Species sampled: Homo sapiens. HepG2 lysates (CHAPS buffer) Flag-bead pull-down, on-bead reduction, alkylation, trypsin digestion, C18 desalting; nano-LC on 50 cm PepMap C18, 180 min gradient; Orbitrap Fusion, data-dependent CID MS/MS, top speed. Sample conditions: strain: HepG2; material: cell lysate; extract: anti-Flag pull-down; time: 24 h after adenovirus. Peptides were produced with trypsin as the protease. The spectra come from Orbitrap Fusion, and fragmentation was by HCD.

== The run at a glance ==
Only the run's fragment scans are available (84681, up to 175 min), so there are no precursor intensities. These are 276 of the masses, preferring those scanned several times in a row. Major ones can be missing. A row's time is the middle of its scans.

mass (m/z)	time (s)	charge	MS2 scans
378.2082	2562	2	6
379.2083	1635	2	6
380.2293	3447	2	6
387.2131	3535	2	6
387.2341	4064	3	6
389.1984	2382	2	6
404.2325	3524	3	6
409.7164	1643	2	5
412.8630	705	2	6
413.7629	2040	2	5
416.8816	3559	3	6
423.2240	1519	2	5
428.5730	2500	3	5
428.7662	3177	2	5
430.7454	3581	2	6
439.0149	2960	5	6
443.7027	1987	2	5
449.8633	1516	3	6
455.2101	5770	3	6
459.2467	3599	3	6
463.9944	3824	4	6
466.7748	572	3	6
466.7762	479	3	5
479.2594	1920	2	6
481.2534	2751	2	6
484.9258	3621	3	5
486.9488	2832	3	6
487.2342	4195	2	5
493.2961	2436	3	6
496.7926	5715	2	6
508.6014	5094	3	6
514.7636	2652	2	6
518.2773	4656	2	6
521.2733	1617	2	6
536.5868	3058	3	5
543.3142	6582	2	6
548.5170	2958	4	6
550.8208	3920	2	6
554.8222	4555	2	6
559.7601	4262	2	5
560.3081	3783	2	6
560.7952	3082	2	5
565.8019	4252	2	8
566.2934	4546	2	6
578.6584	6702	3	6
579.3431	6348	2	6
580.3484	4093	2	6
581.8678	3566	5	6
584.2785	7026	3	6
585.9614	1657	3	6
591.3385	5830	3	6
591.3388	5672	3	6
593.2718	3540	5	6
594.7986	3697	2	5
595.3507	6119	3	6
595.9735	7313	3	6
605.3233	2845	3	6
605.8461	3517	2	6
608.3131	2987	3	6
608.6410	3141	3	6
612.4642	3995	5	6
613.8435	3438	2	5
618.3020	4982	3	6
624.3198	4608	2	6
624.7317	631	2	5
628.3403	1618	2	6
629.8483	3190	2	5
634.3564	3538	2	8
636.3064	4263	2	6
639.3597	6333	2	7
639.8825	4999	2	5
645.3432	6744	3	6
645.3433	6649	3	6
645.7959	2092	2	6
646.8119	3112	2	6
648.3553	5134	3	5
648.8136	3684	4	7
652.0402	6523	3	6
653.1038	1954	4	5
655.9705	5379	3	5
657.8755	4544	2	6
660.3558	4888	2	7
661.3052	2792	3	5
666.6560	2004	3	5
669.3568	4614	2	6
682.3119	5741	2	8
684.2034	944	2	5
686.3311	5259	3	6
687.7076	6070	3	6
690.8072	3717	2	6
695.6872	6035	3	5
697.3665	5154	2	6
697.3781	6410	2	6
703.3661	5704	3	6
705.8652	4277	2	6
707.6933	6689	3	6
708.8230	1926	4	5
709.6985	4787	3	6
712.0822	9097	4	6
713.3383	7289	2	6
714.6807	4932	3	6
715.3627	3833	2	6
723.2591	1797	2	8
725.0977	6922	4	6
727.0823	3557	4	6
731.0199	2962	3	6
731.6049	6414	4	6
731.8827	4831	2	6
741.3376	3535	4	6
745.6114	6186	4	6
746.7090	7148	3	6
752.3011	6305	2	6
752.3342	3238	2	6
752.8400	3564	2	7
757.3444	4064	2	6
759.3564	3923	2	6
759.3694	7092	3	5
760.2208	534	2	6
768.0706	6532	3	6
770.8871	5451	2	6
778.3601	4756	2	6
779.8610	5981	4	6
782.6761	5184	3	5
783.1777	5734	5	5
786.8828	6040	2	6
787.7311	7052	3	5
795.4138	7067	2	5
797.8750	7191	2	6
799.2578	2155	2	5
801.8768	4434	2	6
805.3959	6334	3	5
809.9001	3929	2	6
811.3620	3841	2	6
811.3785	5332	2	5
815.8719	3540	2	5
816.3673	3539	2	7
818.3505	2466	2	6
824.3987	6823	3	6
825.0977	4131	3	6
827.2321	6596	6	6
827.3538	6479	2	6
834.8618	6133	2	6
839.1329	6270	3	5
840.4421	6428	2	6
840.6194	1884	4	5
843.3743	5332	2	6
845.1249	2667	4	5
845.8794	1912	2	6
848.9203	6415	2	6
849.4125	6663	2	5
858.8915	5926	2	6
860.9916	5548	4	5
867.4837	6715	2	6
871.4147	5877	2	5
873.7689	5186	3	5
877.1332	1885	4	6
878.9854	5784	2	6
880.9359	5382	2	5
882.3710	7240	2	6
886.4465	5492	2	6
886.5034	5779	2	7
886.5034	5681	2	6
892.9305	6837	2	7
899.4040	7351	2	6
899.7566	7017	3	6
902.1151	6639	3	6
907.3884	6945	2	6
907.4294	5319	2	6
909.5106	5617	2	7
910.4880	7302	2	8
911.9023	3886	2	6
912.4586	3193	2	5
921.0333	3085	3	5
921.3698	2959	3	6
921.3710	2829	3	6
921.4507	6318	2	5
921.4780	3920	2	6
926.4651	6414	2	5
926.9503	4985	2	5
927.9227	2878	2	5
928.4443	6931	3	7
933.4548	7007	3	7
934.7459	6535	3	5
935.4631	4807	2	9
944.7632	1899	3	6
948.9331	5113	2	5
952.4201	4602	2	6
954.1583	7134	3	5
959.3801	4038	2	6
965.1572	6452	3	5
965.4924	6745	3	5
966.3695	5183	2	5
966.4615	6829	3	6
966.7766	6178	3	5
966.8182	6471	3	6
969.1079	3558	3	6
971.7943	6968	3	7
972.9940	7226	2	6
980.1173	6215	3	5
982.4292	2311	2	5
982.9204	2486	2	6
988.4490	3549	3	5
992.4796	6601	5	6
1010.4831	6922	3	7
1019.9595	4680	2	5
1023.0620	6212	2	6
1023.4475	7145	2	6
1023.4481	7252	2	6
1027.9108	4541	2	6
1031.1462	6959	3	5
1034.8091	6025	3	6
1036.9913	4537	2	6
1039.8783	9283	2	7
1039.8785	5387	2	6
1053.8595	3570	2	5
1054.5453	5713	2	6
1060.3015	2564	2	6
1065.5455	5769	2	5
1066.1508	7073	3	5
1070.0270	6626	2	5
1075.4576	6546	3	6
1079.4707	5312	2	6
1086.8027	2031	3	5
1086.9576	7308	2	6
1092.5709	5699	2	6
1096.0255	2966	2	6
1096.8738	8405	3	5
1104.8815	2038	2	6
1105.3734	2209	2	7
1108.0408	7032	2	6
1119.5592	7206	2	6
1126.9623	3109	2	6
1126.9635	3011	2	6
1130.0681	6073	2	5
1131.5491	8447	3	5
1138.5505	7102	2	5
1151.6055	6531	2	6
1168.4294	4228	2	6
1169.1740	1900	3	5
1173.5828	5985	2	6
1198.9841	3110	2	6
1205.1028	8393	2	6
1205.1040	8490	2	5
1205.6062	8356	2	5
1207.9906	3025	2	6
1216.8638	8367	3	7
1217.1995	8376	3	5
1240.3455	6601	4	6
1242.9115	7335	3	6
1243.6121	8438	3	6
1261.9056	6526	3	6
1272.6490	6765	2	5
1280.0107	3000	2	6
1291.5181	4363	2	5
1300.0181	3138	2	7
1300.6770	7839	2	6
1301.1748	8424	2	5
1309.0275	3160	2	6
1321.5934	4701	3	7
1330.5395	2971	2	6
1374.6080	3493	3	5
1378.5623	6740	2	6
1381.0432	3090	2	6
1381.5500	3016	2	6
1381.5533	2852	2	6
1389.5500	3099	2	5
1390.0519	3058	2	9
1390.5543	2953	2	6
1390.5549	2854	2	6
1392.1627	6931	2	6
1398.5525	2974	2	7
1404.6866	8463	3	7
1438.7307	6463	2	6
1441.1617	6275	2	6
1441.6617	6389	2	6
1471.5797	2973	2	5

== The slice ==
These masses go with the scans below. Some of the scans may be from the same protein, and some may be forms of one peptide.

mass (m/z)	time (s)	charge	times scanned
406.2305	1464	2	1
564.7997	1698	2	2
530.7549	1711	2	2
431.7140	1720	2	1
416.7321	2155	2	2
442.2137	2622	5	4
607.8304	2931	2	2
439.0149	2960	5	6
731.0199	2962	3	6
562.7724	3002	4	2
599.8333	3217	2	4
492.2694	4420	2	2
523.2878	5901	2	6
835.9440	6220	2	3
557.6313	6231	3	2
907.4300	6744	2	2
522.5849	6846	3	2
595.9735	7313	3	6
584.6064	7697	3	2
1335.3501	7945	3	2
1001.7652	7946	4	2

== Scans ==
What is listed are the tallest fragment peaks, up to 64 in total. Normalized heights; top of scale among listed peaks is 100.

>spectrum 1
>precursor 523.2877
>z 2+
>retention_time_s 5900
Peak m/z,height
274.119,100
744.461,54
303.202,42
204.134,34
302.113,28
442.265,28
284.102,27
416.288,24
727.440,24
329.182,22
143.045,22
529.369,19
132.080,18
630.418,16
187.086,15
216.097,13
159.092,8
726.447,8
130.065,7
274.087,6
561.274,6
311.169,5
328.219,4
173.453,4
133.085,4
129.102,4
What each peak is:
- 204.13: y2 +GK
- 303.20: y3 +V
- 416.29: y4 +I
- 529.37: y5 +L
- 630.42: y6 +T
- 744.46: y7 +N
- 302.11: b2 +DW
- 129.10: y1-H2O
- 726.45: y7-H2O
- 727.44: y7-NH3
- 284.10: b2-H2O
- 274.12: a2
- 216.10: int NT
- 311.17: int NTL-H2O
- 329.18: int NTL
- 442.27: int NTLI
- 159.09: immonium W
Proposed peptide: DWNTLIVGK
Confidence: confident

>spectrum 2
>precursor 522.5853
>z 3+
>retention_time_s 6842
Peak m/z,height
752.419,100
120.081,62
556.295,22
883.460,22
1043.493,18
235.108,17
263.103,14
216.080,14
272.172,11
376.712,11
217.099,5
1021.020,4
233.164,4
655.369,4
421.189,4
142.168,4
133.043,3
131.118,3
What each peak is:
- 272.17: y2 +PR
- 556.30: y4 +FH
- 655.37: y5 +V
- 752.42: y6 +P
- 376.71: y6++
- 883.46: y7 +M
- 1043.49: y8 +C(cam)
- 263.10: b2 +FD
- 235.11: a2
- 421.19: int FLC(cam)
- 120.08: immonium F
- 133.04: immonium C(cam)
Proposed peptide: FDFLC(cam)MPVFHPR
Confidence: confident

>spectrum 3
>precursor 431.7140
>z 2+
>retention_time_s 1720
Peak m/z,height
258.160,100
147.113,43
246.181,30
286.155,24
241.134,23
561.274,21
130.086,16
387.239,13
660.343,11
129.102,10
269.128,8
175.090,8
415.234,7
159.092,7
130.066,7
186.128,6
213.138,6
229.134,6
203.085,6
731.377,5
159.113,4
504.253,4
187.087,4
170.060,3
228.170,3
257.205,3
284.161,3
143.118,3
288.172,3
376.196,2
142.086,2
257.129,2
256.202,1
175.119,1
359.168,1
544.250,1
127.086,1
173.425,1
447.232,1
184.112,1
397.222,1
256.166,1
What each peak is:
- 175.12: y1 +R
- 376.20: y4 +GGS
- 447.23: y5 +A
- 504.25: y6 +G
- 561.27: y7 +G
- 660.34: y8 +V
- 731.38: y9 +A
- 203.09: b2 +MA
- 544.25: b7
- 175.09: a2
Proposed peptide: MAVGGAGGSR
Confidence: confident

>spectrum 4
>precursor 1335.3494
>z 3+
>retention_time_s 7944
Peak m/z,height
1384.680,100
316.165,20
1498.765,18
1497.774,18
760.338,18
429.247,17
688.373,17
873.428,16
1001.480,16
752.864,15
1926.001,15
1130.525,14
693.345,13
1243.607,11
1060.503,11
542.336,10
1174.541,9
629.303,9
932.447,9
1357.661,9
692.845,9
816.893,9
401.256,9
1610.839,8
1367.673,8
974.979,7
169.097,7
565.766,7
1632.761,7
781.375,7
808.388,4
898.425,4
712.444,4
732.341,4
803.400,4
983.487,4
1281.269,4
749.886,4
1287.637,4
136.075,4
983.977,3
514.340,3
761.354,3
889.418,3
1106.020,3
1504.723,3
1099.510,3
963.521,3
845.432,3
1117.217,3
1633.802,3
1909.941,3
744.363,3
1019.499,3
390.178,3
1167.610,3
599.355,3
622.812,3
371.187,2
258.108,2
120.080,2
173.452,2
What each peak is:
- 688.37: y6
- 803.40: y7 +D
- 932.45: y8 +E
- 1060.50: y9 +Q
- 1174.54: y10 +N
- 1287.64: y11 +L
- 1384.68: y12 +P
- 692.85: y12++
- 1497.77: y13 +L
- 1610.84: y14 +L
- 1926.00: y17 +PAF
- 963.52: y17++
- 629.30: b6
- 760.34: b7 +M
- 873.43: b8 +L
- 1001.48: b9 +Q
- 1130.53: b10 +E
- 565.77: b10++
- 1243.61: b11 +L
- 1357.66: b12 +N
- 1504.72: b13 +F
- 752.86: b13++
- 781.38: b14++ +G
- 1632.76: b15 +A
- 816.89: b15++
- 898.43: b16++ +Y
- 983.49: b18++ +LG
- 1367.67: y12-NH3
- 744.36: b13-NH3++
- 808.39: b15-NH3++
- 889.42: b16-H2O++
- 974.98: b18-NH3++
- 732.34: a7
- 845.43: a8
- 169.10: int PA
- 258.11: int QE
- 316.17: int PAF
- 390.18: int NFGA
- 429.25: int LPAF
- 542.34: int PAFLL
- 120.08: immonium F
- 136.08: immonium Y
- 693.35: y12++ 13C
- 1498.77: y13 13C
Proposed peptide: RNSEAAMLQELNFGAYLGLPAFLLPLNQEDNTNLAR
Confidence: confident

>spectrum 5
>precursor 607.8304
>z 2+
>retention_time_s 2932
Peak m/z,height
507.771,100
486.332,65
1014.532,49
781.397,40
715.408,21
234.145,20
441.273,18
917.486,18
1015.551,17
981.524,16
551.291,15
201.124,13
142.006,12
What each peak is:
- 234.15: y2 +SK
- 715.41: y6
- 917.49: y7 +W(ox)
- 1014.53: y8 +P
- 507.77: y8++
- 551.29: y9++ +S
- 201.12: b2 +LS
- 981.52: b8
- 781.40: int PW(ox)IRPD
Proposed peptide: LSPW(ox)IRPDSK
Confidence: likely

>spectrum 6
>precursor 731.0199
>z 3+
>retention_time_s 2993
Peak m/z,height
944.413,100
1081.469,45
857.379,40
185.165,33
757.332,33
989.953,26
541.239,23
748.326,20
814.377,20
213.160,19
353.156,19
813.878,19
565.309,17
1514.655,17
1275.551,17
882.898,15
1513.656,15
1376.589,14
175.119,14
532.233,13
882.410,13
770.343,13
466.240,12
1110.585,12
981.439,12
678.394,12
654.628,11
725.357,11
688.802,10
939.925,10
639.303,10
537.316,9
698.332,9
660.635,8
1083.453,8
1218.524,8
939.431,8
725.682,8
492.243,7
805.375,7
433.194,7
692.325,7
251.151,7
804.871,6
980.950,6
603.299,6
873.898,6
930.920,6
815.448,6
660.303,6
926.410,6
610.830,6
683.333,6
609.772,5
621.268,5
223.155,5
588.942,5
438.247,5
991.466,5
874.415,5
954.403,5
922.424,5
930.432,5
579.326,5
What each peak is:
- 175.12: y1 +R
- 492.24: y3 +WM
- 639.30: y4 +F
- 770.34: y5 +M
- 857.38: y6 +S
- 944.41: y7 +S
- 1081.47: y8 +H
- 541.24: y8++
- 1218.52: y9 +H
- 609.77: y9++
- 1275.55: y10 +G
- 1376.59: y11 +T
- 688.80: y11++
- 1513.66: y12 +H
- 757.33: y12++
- 813.88: y13++ +I
- 882.41: y14++ +H
- 939.43: y15++ +N
- 989.95: y16++ +T
- 660.30: y16+++
- 213.16: b2 +VL
- 565.31: b5 +TNH
- 678.39: b6 +I
- 815.45: b7 +H
- 1110.59: b10 +TGH
- 926.41: y7-H2O
- 532.23: y8-H2O++
- 748.33: y12-H2O++
- 804.87: y13-H2O++
- 805.38: y13-NH3++
- 873.90: y14-NH3++
- 930.43: y15-H2O++
- 930.92: y15-NH3++
- 980.95: y16-H2O++
- 981.44: y16-NH3++
- 185.17: a2
- 537.32: a5
- 725.36: parent-NH3+++
- 223.16: int HI-CO
- 251.15: int HI
- 353.16: int TNH
- 433.19: int HTGH
- 466.24: int LTNH
- 660.64: y16+++ 13C
- 814.38: y13++ 13C
- 939.93: y15++ 13C
- 1514.66: y12 13C
Proposed peptide: VLTNHIHTGHHSSMFWMR
Confidence: confident

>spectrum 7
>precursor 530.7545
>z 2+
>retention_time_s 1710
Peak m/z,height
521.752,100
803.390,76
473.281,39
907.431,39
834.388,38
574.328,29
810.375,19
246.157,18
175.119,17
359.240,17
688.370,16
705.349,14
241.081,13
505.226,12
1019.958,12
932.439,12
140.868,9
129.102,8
Relative to scan 4, the neutral mass is about 2943.53 Da lighter. Recurring here: scan 4's y6, y7 and y8.
What each peak is:
- 175.12: y1 +R
- 246.16: y2 +A
- 359.24: y3 +L
- 473.28: y4 +N
- 574.33: y5 +T
- 688.37: y6 +N
- 803.39: y7 +D
- 932.44: y8 +E
- 241.08: b2-NH3
- 521.75: parent-H2O++
Proposed peptide: QEDNTNLAR
Confidence: confident

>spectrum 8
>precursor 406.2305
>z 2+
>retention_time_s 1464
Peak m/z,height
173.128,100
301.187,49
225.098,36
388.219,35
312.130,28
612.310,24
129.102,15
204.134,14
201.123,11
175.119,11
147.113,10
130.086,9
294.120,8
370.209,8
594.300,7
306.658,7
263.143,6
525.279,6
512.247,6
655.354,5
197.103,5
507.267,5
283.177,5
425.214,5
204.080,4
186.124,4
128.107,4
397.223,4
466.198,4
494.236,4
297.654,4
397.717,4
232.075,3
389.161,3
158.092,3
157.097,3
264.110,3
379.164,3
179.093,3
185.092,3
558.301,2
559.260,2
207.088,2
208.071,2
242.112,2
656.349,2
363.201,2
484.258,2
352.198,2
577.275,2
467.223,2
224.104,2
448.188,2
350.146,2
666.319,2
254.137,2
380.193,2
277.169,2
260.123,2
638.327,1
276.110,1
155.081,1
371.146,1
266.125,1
What each peak is:
- 175.12: y1 +R
- 558.30: y5
- 655.35: y6 +P
- 158.09: y1-NH3
- 484.26: y4-NH3
- 638.33: y6-NH3
- 397.22: parent-H2O++
- 397.72: parent-NH3++
Proposed peptide: RPGPQTR
Confidence: possible

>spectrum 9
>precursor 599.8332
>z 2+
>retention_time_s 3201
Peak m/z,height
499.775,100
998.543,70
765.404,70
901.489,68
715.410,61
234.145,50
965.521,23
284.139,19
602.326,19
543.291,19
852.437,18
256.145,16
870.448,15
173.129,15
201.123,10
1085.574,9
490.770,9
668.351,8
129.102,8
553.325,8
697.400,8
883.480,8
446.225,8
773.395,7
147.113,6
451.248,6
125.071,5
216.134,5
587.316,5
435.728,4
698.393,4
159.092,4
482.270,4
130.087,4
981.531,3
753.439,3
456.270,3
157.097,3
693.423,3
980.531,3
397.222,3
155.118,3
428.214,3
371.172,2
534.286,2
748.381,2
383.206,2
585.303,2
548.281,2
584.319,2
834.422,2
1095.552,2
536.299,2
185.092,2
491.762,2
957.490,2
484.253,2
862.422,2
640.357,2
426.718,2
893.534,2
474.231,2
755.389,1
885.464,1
What each peak is:
- 147.11: y1 +K
- 234.15: y2 +S
- 446.23: y4 +PD
- 602.33: y5 +R
- 715.41: y6 +I
- 901.49: y7 +W
- 451.25: y7++
- 998.54: y8 +P
- 499.78: y8++
- 1085.57: y9 +S
- 543.29: y9++
- 201.12: b2 +LS
- 484.25: b4 +PW
- 753.44: b6 +IR
- 965.52: b8 +PD
- 129.10: y1-H2O
- 130.09: y1-NH3
- 216.13: y2-H2O
- 428.21: y4-H2O
- 584.32: y5-H2O
- 585.30: y5-NH3
- 697.40: y6-H2O
- 883.48: y7-H2O
- 980.53: y8-H2O
- 490.77: y8-H2O++
- 534.29: y9-H2O++
- 173.13: a2
- 157.10: int SP-CO
- 185.09: int SP
- 256.15: int PW-CO
- 284.14: int PW
- 371.17: int SPW
- 397.22: int PWI
- 456.27: int WIR
- 482.27: int IRPD
- 553.33: int PWIR
- 765.40: int PWIRPD
- 159.09: immonium W
- 981.53: y8-H2O 13C
Proposed peptide: LSPWIRPDSK
Confidence: confident

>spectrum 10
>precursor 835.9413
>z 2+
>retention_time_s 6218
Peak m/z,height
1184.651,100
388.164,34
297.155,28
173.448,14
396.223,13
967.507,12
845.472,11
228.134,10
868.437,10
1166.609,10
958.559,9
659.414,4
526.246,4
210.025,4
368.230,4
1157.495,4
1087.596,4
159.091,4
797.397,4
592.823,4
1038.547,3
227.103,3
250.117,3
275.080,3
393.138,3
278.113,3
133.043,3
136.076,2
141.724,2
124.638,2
What each peak is:
- 659.41: y7
- 845.47: y9 +AD
- 958.56: y10 +I
- 1087.60: y11 +E
- 1184.65: y12 +P
- 592.82: y12++
- 228.13: b2 +LN
- 388.16: b3 +C(cam)
- 227.10: int PE
- 275.08: int NC(cam)
- 133.04: immonium C(cam)
Proposed peptide: LNC(cam)VPEIADTLGAVAK
Confidence: probable

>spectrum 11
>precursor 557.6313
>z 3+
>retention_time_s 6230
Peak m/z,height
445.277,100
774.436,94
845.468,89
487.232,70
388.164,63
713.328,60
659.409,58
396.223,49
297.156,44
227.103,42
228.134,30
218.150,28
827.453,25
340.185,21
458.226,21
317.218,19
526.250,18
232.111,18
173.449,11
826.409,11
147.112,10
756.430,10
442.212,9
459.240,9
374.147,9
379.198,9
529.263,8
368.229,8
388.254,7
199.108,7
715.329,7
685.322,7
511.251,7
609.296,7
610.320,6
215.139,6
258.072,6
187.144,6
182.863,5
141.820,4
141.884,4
Same neutral mass as scan 10, in a different charge state and at about the same time. The peaks in common include scan 10's b2, b3, y7 and y9.
What each peak is:
- 147.11: y1 +K
- 218.15: y2 +A
- 317.22: y3 +V
- 388.25: y4 +A
- 445.28: y5 +G
- 659.41: y7 +TL
- 774.44: y8 +D
- 845.47: y9 +A
- 228.13: b2 +LN
- 388.16: b3 +C(cam)
- 487.23: b4 +V
- 713.33: b6 +PE
- 826.41: b7 +I
- 756.43: y8-H2O
- 459.24: a4
- 187.14: int TL-CO
- 199.11: int PE-CO
- 215.14: int TL
- 227.10: int PE
- 340.19: int PEI
- 374.15: int NC(cam)V
- 526.25: int PEIAD
Proposed peptide: LNC(cam)VPEIADTLGAVAK
Confidence: confident

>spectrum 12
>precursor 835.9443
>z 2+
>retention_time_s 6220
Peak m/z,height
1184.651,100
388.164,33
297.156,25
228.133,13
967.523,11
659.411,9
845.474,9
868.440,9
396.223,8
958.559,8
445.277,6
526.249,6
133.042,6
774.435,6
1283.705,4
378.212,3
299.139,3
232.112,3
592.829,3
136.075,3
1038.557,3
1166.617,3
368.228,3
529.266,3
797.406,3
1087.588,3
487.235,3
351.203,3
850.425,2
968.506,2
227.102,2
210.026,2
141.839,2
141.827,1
The same neutral mass as scan 11, at another charge and at about the same time. The peaks in common include scan 11's b2, b3, b4, y5, y7, y8 and y9.
What each peak is:
- 445.28: y5
- 659.41: y7 +TL
- 774.44: y8 +D
- 845.47: y9 +A
- 958.56: y10 +I
- 1087.59: y11 +E
- 1184.65: y12 +P
- 592.83: y12++
- 1283.71: y13 +V
- 228.13: b2 +LN
- 388.16: b3 +C(cam)
- 487.24: b4 +V
- 227.10: int PE
- 526.25: int PEIAD
- 133.04: immonium C(cam)
Proposed peptide: LNC(cam)VPEIADTLGAVAK
Confidence: confident

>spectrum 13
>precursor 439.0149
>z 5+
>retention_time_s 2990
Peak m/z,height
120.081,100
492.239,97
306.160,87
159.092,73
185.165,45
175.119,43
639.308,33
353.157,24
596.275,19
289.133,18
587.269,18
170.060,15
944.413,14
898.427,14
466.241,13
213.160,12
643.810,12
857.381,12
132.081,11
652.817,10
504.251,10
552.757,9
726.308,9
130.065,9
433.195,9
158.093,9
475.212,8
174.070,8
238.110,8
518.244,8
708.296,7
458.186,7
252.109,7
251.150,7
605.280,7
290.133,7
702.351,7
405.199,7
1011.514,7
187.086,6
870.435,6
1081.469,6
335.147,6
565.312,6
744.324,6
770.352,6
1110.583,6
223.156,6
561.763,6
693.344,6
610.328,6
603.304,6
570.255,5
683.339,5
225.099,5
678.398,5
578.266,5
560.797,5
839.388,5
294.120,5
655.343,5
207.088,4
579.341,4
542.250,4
Same neutral mass as scan 6, in a different charge state and at about the same time. Recurring here: scan 6's b10, y1, y3, y4, y5, y6, y7 and y8.
What each peak is:
- 175.12: y1 +R
- 306.16: y2 +M
- 492.24: y3 +W
- 639.31: y4 +F
- 770.35: y5 +M
- 857.38: y6 +S
- 944.41: y7 +S
- 1081.47: y8 +H
- 213.16: b2 +VL
- 565.31: b5 +TNH
- 678.40: b6 +I
- 1110.58: b10
- 158.09: y1-NH3
- 289.13: y2-NH3
- 475.21: y3-NH3
- 238.11: y3-NH3++
- 702.35: b13-H2O++
- 185.17: a2
- 207.09: int HS-H2O
- 223.16: int HI-CO
- 225.10: int HS
- 251.15: int HI
- 252.11: int NH
- 335.15: int TNH-H2O
- 353.16: int TNH
- 433.20: int HTGH
- 466.24: int LTNH
- 120.08: immonium F
- 159.09: immonium W
Proposed peptide: VLTNHIHTGHHSSMFWMR
Confidence: confident

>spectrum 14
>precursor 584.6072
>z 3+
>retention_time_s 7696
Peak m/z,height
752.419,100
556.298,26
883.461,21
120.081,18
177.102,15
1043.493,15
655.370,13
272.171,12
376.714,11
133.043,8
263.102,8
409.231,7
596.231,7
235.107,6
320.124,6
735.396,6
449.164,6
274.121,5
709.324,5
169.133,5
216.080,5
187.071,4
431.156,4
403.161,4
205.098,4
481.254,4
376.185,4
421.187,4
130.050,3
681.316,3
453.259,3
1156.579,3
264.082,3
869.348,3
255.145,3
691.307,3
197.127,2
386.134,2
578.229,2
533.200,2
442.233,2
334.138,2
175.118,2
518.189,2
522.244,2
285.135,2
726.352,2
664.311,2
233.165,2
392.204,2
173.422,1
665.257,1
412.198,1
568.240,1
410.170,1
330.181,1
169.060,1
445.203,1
Relative to scan 2, this peptide measures about 186.07 Da heavier. The peaks in common include scan 2's y2, y4, y5, y6, y6++, y7 and y8. Moved by the same mass: scan 2's b2 to 449.16 (b4 here).
What each peak is:
- 175.12: y1 +R
- 272.17: y2 +P
- 409.23: y3 +H
- 556.30: y4 +F
- 655.37: y5 +V
- 752.42: y6 +P
- 376.71: y6++
- 883.46: y7 +M
- 442.23: y7++
- 1043.49: y8 +C(cam)
- 522.24: y8++
- 1156.58: y9 +L
- 187.07: b2 +Q(deam)G
- 334.14: b3 +F
- 449.16: b4 +D
- 596.23: b5 +F
- 709.32: b6 +L
- 869.35: b7 +C(cam)
- 255.15: y2-NH3
- 392.20: y3-NH3
- 735.40: y6-NH3
- 169.06: b2-H2O
- 431.16: b4-H2O
- 578.23: b5-H2O
- 691.31: b6-H2O
- 568.24: a5
- 169.13: int PV-CO
- 177.10: int GF-CO
- 197.13: int PV
- 205.10: int GF
- 235.11: int FD-CO
- 263.10: int FD
- 274.12: int LC(cam)
- 285.14: int FH
- 320.12: int GFD
- 376.19: int DFL
- 410.17: int FDF
- 421.19: int FLC(cam)
- 481.25: int PVFH
- 120.08: immonium F
- 133.04: immonium C(cam)
Proposed peptide: Q(deam)GFDFLC(cam)MPVFHPR
Confidence: confident

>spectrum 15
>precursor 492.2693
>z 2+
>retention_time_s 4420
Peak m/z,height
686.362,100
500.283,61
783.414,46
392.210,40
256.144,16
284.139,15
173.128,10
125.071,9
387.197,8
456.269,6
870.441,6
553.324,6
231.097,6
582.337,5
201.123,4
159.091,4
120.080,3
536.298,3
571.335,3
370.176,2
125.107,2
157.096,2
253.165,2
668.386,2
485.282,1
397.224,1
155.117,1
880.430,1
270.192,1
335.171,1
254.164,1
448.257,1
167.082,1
Against scan 9, this peptide measures about 215.13 Da lighter. Recurring here: scan 9's b2. Moved by the same mass: that scan's y4 to 231.10 (y2 here), y5 to 387.20 (y3 here), y6 to 500.28 (y4 here), y7 to 686.36 (y5 here), y8 to 783.41 (y6 here).
What each peak is:
- 231.10: y2 +PD
- 387.20: y3 +R
- 500.28: y4 +I
- 686.36: y5 +W
- 783.41: y6 +P
- 392.21: y6++
- 870.44: y7 +S
- 201.12: b2 +LS
- 335.17: y5-NH3++
- 173.13: a2
- 256.14: int PW-CO
- 270.19: int IR
- 284.14: int PW
- 397.22: int PWI
- 456.27: int WIR
- 553.32: int PWIR
- 159.09: immonium W
Proposed peptide: LSPWIRPD
Confidence: confident

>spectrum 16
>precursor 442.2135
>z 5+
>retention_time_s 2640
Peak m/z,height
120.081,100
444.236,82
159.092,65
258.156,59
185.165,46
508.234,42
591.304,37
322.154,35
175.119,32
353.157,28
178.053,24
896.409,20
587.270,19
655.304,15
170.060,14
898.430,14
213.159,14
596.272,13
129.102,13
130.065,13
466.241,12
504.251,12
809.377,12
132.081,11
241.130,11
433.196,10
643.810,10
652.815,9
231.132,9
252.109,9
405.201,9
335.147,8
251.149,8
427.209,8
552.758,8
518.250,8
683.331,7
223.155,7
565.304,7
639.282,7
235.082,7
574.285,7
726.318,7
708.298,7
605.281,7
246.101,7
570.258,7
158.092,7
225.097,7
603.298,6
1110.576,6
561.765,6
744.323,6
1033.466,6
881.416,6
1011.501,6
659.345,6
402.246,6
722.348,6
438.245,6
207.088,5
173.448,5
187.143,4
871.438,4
Relative to scan 13, this peptide measures about 15.99 Da heavier. Recurring here: scan 13's b2, b5, b10 and y1. Moved by the same mass: scan 13's y2 to 322.15, y3 to 508.23, y4 to 655.30.
What each peak is:
- 175.12: y1 +R
- 322.15: y2 +M(ox)
- 508.23: y3 +W
- 655.30: y4 +F
- 213.16: b2 +VL
- 565.30: b5 +TNH
- 1110.58: b10
- 518.25: b14+++
- 158.09: y1-NH3
- 258.16: y2-CH4SO
- 444.24: y3-CH4SO
- 591.30: y4-CH4SO
- 722.35: y5-CH4SO
- 809.38: y6-CH4SO
- 896.41: y7-CH4SO
- 1033.47: y8-CH4SO
- 185.17: a2
- 335.15: int TNH-H2O
- 353.16: int TNH
- 433.20: int HTGH
- 466.24: int LTNH
- 120.08: immonium F
- 159.09: immonium W
Proposed peptide: VLTNHIHTGHHSSMFWM(ox)R
Confidence: probable

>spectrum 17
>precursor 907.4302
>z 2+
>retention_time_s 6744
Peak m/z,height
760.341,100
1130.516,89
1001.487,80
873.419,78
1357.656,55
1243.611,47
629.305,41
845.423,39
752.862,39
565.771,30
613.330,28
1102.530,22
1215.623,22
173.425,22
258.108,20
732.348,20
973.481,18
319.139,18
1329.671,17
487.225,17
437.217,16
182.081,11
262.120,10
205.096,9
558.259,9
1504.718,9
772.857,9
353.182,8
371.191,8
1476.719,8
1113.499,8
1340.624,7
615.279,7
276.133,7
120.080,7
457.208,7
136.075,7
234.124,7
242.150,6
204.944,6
Compared with scan 4, the neutral mass is about 2190.18 Da lighter. Shared peaks include that scan's b8, b9, b10, b10++, b11, b12, b13 and b13++.
What each peak is:
- 182.08: y1 +Y
- 457.21: y4 +FGA
- 487.23: b4
- 558.26: b5 +A
- 629.31: b6 +A
- 760.34: b7 +M
- 873.42: b8 +L
- 437.22: b8++
- 1001.49: b9 +Q
- 1130.52: b10 +E
- 565.77: b10++
- 1243.61: b11 +L
- 1357.66: b12 +N
- 1504.72: b13 +F
- 752.86: b13++
- 1113.50: b10-NH3
- 1340.62: b12-NH3
- 772.86: b14-NH3++
- 732.35: a7
- 1102.53: a10
- 1476.72: a13
- 205.10: int FG
- 234.12: int NF-CO
- 242.15: int LQ
- 258.11: int QE
- 262.12: int NF
- 276.13: int FGA
- 319.14: int NFG
- 353.18: int LQE-H2O
- 371.19: int LQE
- 120.08: immonium F
- 136.08: immonium Y
Proposed peptide: RNSEAAMLQELNFGAY
Confidence: confident

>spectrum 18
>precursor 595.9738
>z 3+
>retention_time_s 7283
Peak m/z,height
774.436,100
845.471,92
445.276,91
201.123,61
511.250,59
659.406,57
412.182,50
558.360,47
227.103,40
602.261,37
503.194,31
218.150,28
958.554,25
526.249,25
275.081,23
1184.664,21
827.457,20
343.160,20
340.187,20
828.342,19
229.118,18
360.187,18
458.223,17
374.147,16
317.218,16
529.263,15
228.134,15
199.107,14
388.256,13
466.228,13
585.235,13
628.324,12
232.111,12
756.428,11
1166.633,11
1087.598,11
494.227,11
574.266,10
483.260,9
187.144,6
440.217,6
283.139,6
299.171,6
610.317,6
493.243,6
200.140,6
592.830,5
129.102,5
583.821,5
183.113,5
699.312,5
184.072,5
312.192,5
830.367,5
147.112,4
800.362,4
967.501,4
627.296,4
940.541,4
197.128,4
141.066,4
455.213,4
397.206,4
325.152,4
Against scan 12, the neutral mass is about 115.03 Da heavier. Recurring here: that scan's y5, y7, y8, y9, y10, y11 and y12++. Shifted by that mass: scan 12's b2 to 343.16 (b3 here), b3 to 503.19 (b4 here), b4 to 602.26 (b5 here).
What each peak is:
- 147.11: y1 +K
- 218.15: y2 +A
- 317.22: y3 +V
- 388.26: y4 +A
- 445.28: y5 +G
- 558.36: y6 +L
- 659.41: y7 +T
- 774.44: y8 +D
- 845.47: y9 +A
- 958.55: y10 +I
- 1087.60: y11 +E
- 592.83: y12++ +P
- 229.12: b2 +DL
- 343.16: b3 +N
- 503.19: b4 +C(cam)
- 602.26: b5 +V
- 699.31: b6 +P
- 129.10: y1-H2O
- 200.14: y2-H2O
- 756.43: y8-H2O
- 827.46: y9-H2O
- 940.54: y10-H2O
- 1166.63: y12-H2O
- 583.82: y12-H2O++
- 325.15: b3-H2O
- 585.24: b5-NH3
- 201.12: a2
- 574.27: a5
- 197.13: int VP
- 199.11: int PE-CO
- 227.10: int PE
- 228.13: int LN
- 275.08: int NC(cam)
- 299.17: int GAVA
- 340.19: int PEI
- 374.15: int NC(cam)V
- 526.25: int PEIAD
- 627.30: int PEIADT
Proposed peptide: DLNC(cam)VPEIADTLGAVAK
Confidence: confident

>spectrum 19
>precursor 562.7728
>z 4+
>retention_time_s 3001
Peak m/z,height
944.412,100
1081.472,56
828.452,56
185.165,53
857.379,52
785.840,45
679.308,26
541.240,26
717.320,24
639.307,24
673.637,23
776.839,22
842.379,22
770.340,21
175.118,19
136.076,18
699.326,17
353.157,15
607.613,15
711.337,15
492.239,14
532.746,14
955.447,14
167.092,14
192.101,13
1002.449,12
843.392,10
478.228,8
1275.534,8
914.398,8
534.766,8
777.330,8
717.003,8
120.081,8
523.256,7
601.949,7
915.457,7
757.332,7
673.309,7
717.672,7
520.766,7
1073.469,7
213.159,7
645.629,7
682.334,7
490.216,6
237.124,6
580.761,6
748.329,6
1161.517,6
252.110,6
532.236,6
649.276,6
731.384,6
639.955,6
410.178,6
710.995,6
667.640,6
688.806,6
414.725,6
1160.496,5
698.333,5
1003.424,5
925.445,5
What each peak is:
- 175.12: y1 +R
- 492.24: y3 +WM
- 639.31: y4 +F
- 770.34: y5 +M
- 857.38: y6 +S
- 944.41: y7 +S
- 1081.47: y8 +H
- 541.24: y8++
- 688.81: y11++ +TGH
- 785.84: y12++ +H(cam)
- 842.38: y13++ +I
- 607.61: y14+++ +H
- 645.63: y15+++ +N
- 679.31: y16+++ +T
- 717.00: y17+++ +L
- 213.16: b2 +VL
- 532.24: y8-H2O++
- 776.84: y12-H2O++
- 777.33: y12-NH3++
- 185.17: a2
- 252.11: int NH
- 353.16: int TNH
- 490.22: int H(cam)TGH
- 120.08: immonium F
Proposed peptide: VLTNHIH(cam)TGHHSSMFWMR
Confidence: unlikely
Other candidates: VLTNHIHTGH(cam)HSSMFWMR [unlikely]; VLTNH(cam)IHTGHHSSMFWMR [unlikely]

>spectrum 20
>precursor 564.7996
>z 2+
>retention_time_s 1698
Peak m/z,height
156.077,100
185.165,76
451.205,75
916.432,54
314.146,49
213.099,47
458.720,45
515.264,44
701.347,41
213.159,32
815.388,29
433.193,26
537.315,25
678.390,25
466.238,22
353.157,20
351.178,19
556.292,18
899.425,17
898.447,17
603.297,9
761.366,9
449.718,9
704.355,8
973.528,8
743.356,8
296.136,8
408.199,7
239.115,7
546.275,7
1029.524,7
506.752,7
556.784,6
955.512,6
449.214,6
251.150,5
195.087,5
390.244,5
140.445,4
Compared with scan 6, this peptide measures about 1062.45 Da lighter. Shared peaks include scan 6's b2 and b6. Moved by the same mass, divided by the ion's charge: that scan's y10 to 213.10 (y2 here), y12 to 451.21 (y4 here), y14++ to 351.18 (y6++ here), y15++ to 408.20 (y7++ here), y16++ to 458.72 (y8++ here).
What each peak is:
- 156.08: y1 +H
- 213.10: y2 +G
- 314.15: y3 +T
- 451.21: y4 +H
- 701.35: y6 +HI
- 351.18: y6++
- 815.39: y7 +N
- 408.20: y7++
- 916.43: y8 +T
- 458.72: y8++
- 1029.52: y9 +L
- 515.26: y9++
- 213.16: b2 +VL
- 678.39: b6
- 973.53: b9 +HTG
- 195.09: y2-H2O
- 296.14: y3-H2O
- 433.19: y4-H2O
- 546.28: y5-H2O
- 449.72: y8-H2O++
- 506.75: y9-NH3++
- 955.51: b9-H2O
- 185.17: a2
- 556.29: parent-NH3++
- 239.12: int HT
- 251.15: int HI
- 353.16: int TNH
- 466.24: int LTNH
Proposed peptide: VLTNHIHTGH
Confidence: confident

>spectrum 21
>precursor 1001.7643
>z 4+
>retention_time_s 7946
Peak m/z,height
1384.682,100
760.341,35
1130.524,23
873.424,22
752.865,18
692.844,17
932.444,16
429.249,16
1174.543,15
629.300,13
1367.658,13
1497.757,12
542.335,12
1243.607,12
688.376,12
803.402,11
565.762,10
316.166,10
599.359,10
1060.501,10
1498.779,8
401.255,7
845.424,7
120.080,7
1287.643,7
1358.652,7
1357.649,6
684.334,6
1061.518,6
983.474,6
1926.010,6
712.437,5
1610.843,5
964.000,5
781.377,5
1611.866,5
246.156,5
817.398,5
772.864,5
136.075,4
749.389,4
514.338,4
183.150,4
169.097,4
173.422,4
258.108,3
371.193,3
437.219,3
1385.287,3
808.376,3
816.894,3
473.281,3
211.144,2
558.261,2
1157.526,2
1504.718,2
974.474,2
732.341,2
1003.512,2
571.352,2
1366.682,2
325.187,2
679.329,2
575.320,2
The same neutral mass as scan 4, in a different charge state and at about the same time. The peaks in common include that scan's y8, y9, y10, y12, y12++, y13, y14 and y17.
What each peak is:
- 246.16: y2 +AR
- 473.28: y4 +NL
- 688.38: y6 +NT
- 803.40: y7 +D
- 932.44: y8 +E
- 1060.50: y9 +Q
- 1174.54: y10 +N
- 1384.68: y12 +PL
- 692.84: y12++
- 1497.76: y13 +L
- 749.39: y13++
- 1610.84: y14 +L
- 1926.01: y17 +PAF
- 558.26: b5
- 629.30: b6 +A
- 760.34: b7 +M
- 873.42: b8 +L
- 437.22: b8++
- 1130.52: b10 +QE
- 565.76: b10++
- 1243.61: b11 +L
- 1357.65: b12 +N
- 679.33: b12++
- 1504.72: b13 +F
- 752.87: b13++
- 781.38: b14++ +G
- 816.89: b15++ +A
- 983.47: b18++ +YLG
- 1157.53: y10-NH3
- 1366.68: y12-H2O
- 1367.66: y12-NH3
- 684.33: y12-NH3++
- 772.86: b14-NH3++
- 808.38: b15-NH3++
- 974.47: b18-H2O++
- 732.34: a7
- 845.42: a8
- 169.10: int PA
- 183.15: int LP-CO
- 211.14: int LP
- 258.11: int QE
- 316.17: int AML
- 325.19: int PLN
- 371.19: int LQE
- 429.25: int LPAF
- 542.34: int PAFLL
- 120.08: immonium F
- 136.08: immonium Y
- 817.40: b15++ 13C
- 1358.65: b12 13C
Proposed peptide: RNSEAAMLQELNFGAYLGLPAFLLPLNQEDNTNLAR
Confidence: confident

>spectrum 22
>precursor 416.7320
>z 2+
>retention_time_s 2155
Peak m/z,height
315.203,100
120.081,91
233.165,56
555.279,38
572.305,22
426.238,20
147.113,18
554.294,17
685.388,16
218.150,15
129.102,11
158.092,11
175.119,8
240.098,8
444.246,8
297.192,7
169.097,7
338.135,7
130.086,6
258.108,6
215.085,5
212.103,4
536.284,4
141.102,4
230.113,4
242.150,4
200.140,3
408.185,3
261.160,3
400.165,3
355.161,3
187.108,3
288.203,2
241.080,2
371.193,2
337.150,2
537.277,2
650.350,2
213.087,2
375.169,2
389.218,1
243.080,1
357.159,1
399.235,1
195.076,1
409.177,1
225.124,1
What each peak is:
- 147.11: y1 +K
- 218.15: y2 +A
- 315.20: y3 +P
- 444.25: y4 +E
- 572.31: y5 +Q
- 685.39: y6 +I
- 261.16: b2 +FI
- 389.22: b3 +Q
- 129.10: y1-H2O
- 130.09: y1-NH3
- 200.14: y2-H2O
- 297.19: y3-H2O
- 426.24: y4-H2O
- 554.29: y5-H2O
- 555.28: y5-NH3
- 233.17: a2
- 141.10: int PA-CO
- 169.10: int PA
- 230.11: int QE-CO
- 240.10: int QE-H2O
- 242.15: int IQ
- 258.11: int QE
- 337.15: int QEP-H2O
- 355.16: int QEP
- 371.19: int IQE
- 120.08: immonium F
Proposed peptide: FIQEPAK
Confidence: confident

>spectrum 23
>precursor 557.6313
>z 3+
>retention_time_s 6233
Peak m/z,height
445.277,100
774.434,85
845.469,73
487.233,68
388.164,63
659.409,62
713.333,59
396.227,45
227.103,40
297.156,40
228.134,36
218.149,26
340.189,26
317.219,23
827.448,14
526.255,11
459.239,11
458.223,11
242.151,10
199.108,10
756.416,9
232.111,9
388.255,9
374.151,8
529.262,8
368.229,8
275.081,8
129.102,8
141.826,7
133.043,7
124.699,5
Same precursor as scan 11 and at about the same time. The peaks in common include that scan's b6, y2, y3, y4, y5, y7, y8 and y9.
What each peak is:
- 218.15: y2 +AK
- 317.22: y3 +V
- 388.26: y4 +A
- 445.28: y5 +G
- 659.41: y7 +TL
- 774.43: y8 +D
- 845.47: y9 +A
- 228.13: b2 +LN
- 388.16: b3 +C(cam)
- 487.23: b4 +V
- 713.33: b6 +PE
- 129.10: y1-H2O
- 459.24: a4
- 199.11: int PE-CO
- 227.10: int PE
- 242.15: int LGA
- 275.08: int NC(cam)
- 340.19: int PEI
- 374.15: int NC(cam)V
- 133.04: immonium C(cam)
Proposed peptide: LNC(cam)VPEIADTLGAVAK
Confidence: confident

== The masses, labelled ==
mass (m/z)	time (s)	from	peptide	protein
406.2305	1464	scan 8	RPGPQTR (only a guess)	PRMT5, if the peptide is right
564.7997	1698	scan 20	VLTNHIHTGH	PRMT5
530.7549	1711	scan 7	QEDNTNLAR	PRMT5
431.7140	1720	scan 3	MAVGGAGGSR	PRMT5
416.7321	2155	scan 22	FIQEPAK	PRMT5
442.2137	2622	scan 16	VLTNHIHTGHHSSMFWM(ox)R	PRMT5
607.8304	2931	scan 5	LSPW(ox)IRPDSK (uncertain)	PRMT5, if the peptide is right
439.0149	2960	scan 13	VLTNHIHTGHHSSMFWMR	PRMT5
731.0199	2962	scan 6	VLTNHIHTGHHSSMFWMR	PRMT5
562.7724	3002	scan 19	VLTNHIH(cam)TGHHSSMFWMR (only a guess)	PRMT5, if the peptide is right
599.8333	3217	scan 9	LSPWIRPDSK	PRMT5
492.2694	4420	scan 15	LSPWIRPD	PRMT5
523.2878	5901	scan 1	DWNTLIVGK	PRMT5
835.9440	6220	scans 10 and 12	LNC(cam)VPEIADTLGAVAK	PRMT5
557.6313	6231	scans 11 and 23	LNC(cam)VPEIADTLGAVAK	PRMT5
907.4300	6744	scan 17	RNSEAAMLQELNFGAY	PRMT5
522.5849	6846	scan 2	FDFLC(cam)MPVFHPR	PRMT5
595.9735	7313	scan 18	DLNC(cam)VPEIADTLGAVAK	PRMT5
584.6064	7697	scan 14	Q(deam)GFDFLC(cam)MPVFHPR	PRMT5
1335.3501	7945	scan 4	RNSEAAMLQELNFGAYLGLPAFLLPLNQEDNTNLAR	PRMT5
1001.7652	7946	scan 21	RNSEAAMLQELNFGAYLGLPAFLLPLNQEDNTNLAR	PRMT5

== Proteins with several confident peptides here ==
- Scans 1, 2, 3, 4, 6, 7, 9, 10, 11, 12, 13, 14, 15, 16, 17, 18, 20, 21, 22 and 23: 14 peptides of Protein arginine N-methyltransferase 5 (PRMT5, O14744). These scans cover residues 4-13, 19-49, 54-60, 77-95 and 101-154 of its 637 residues. Scans 5, 8 and 19 may belong here too.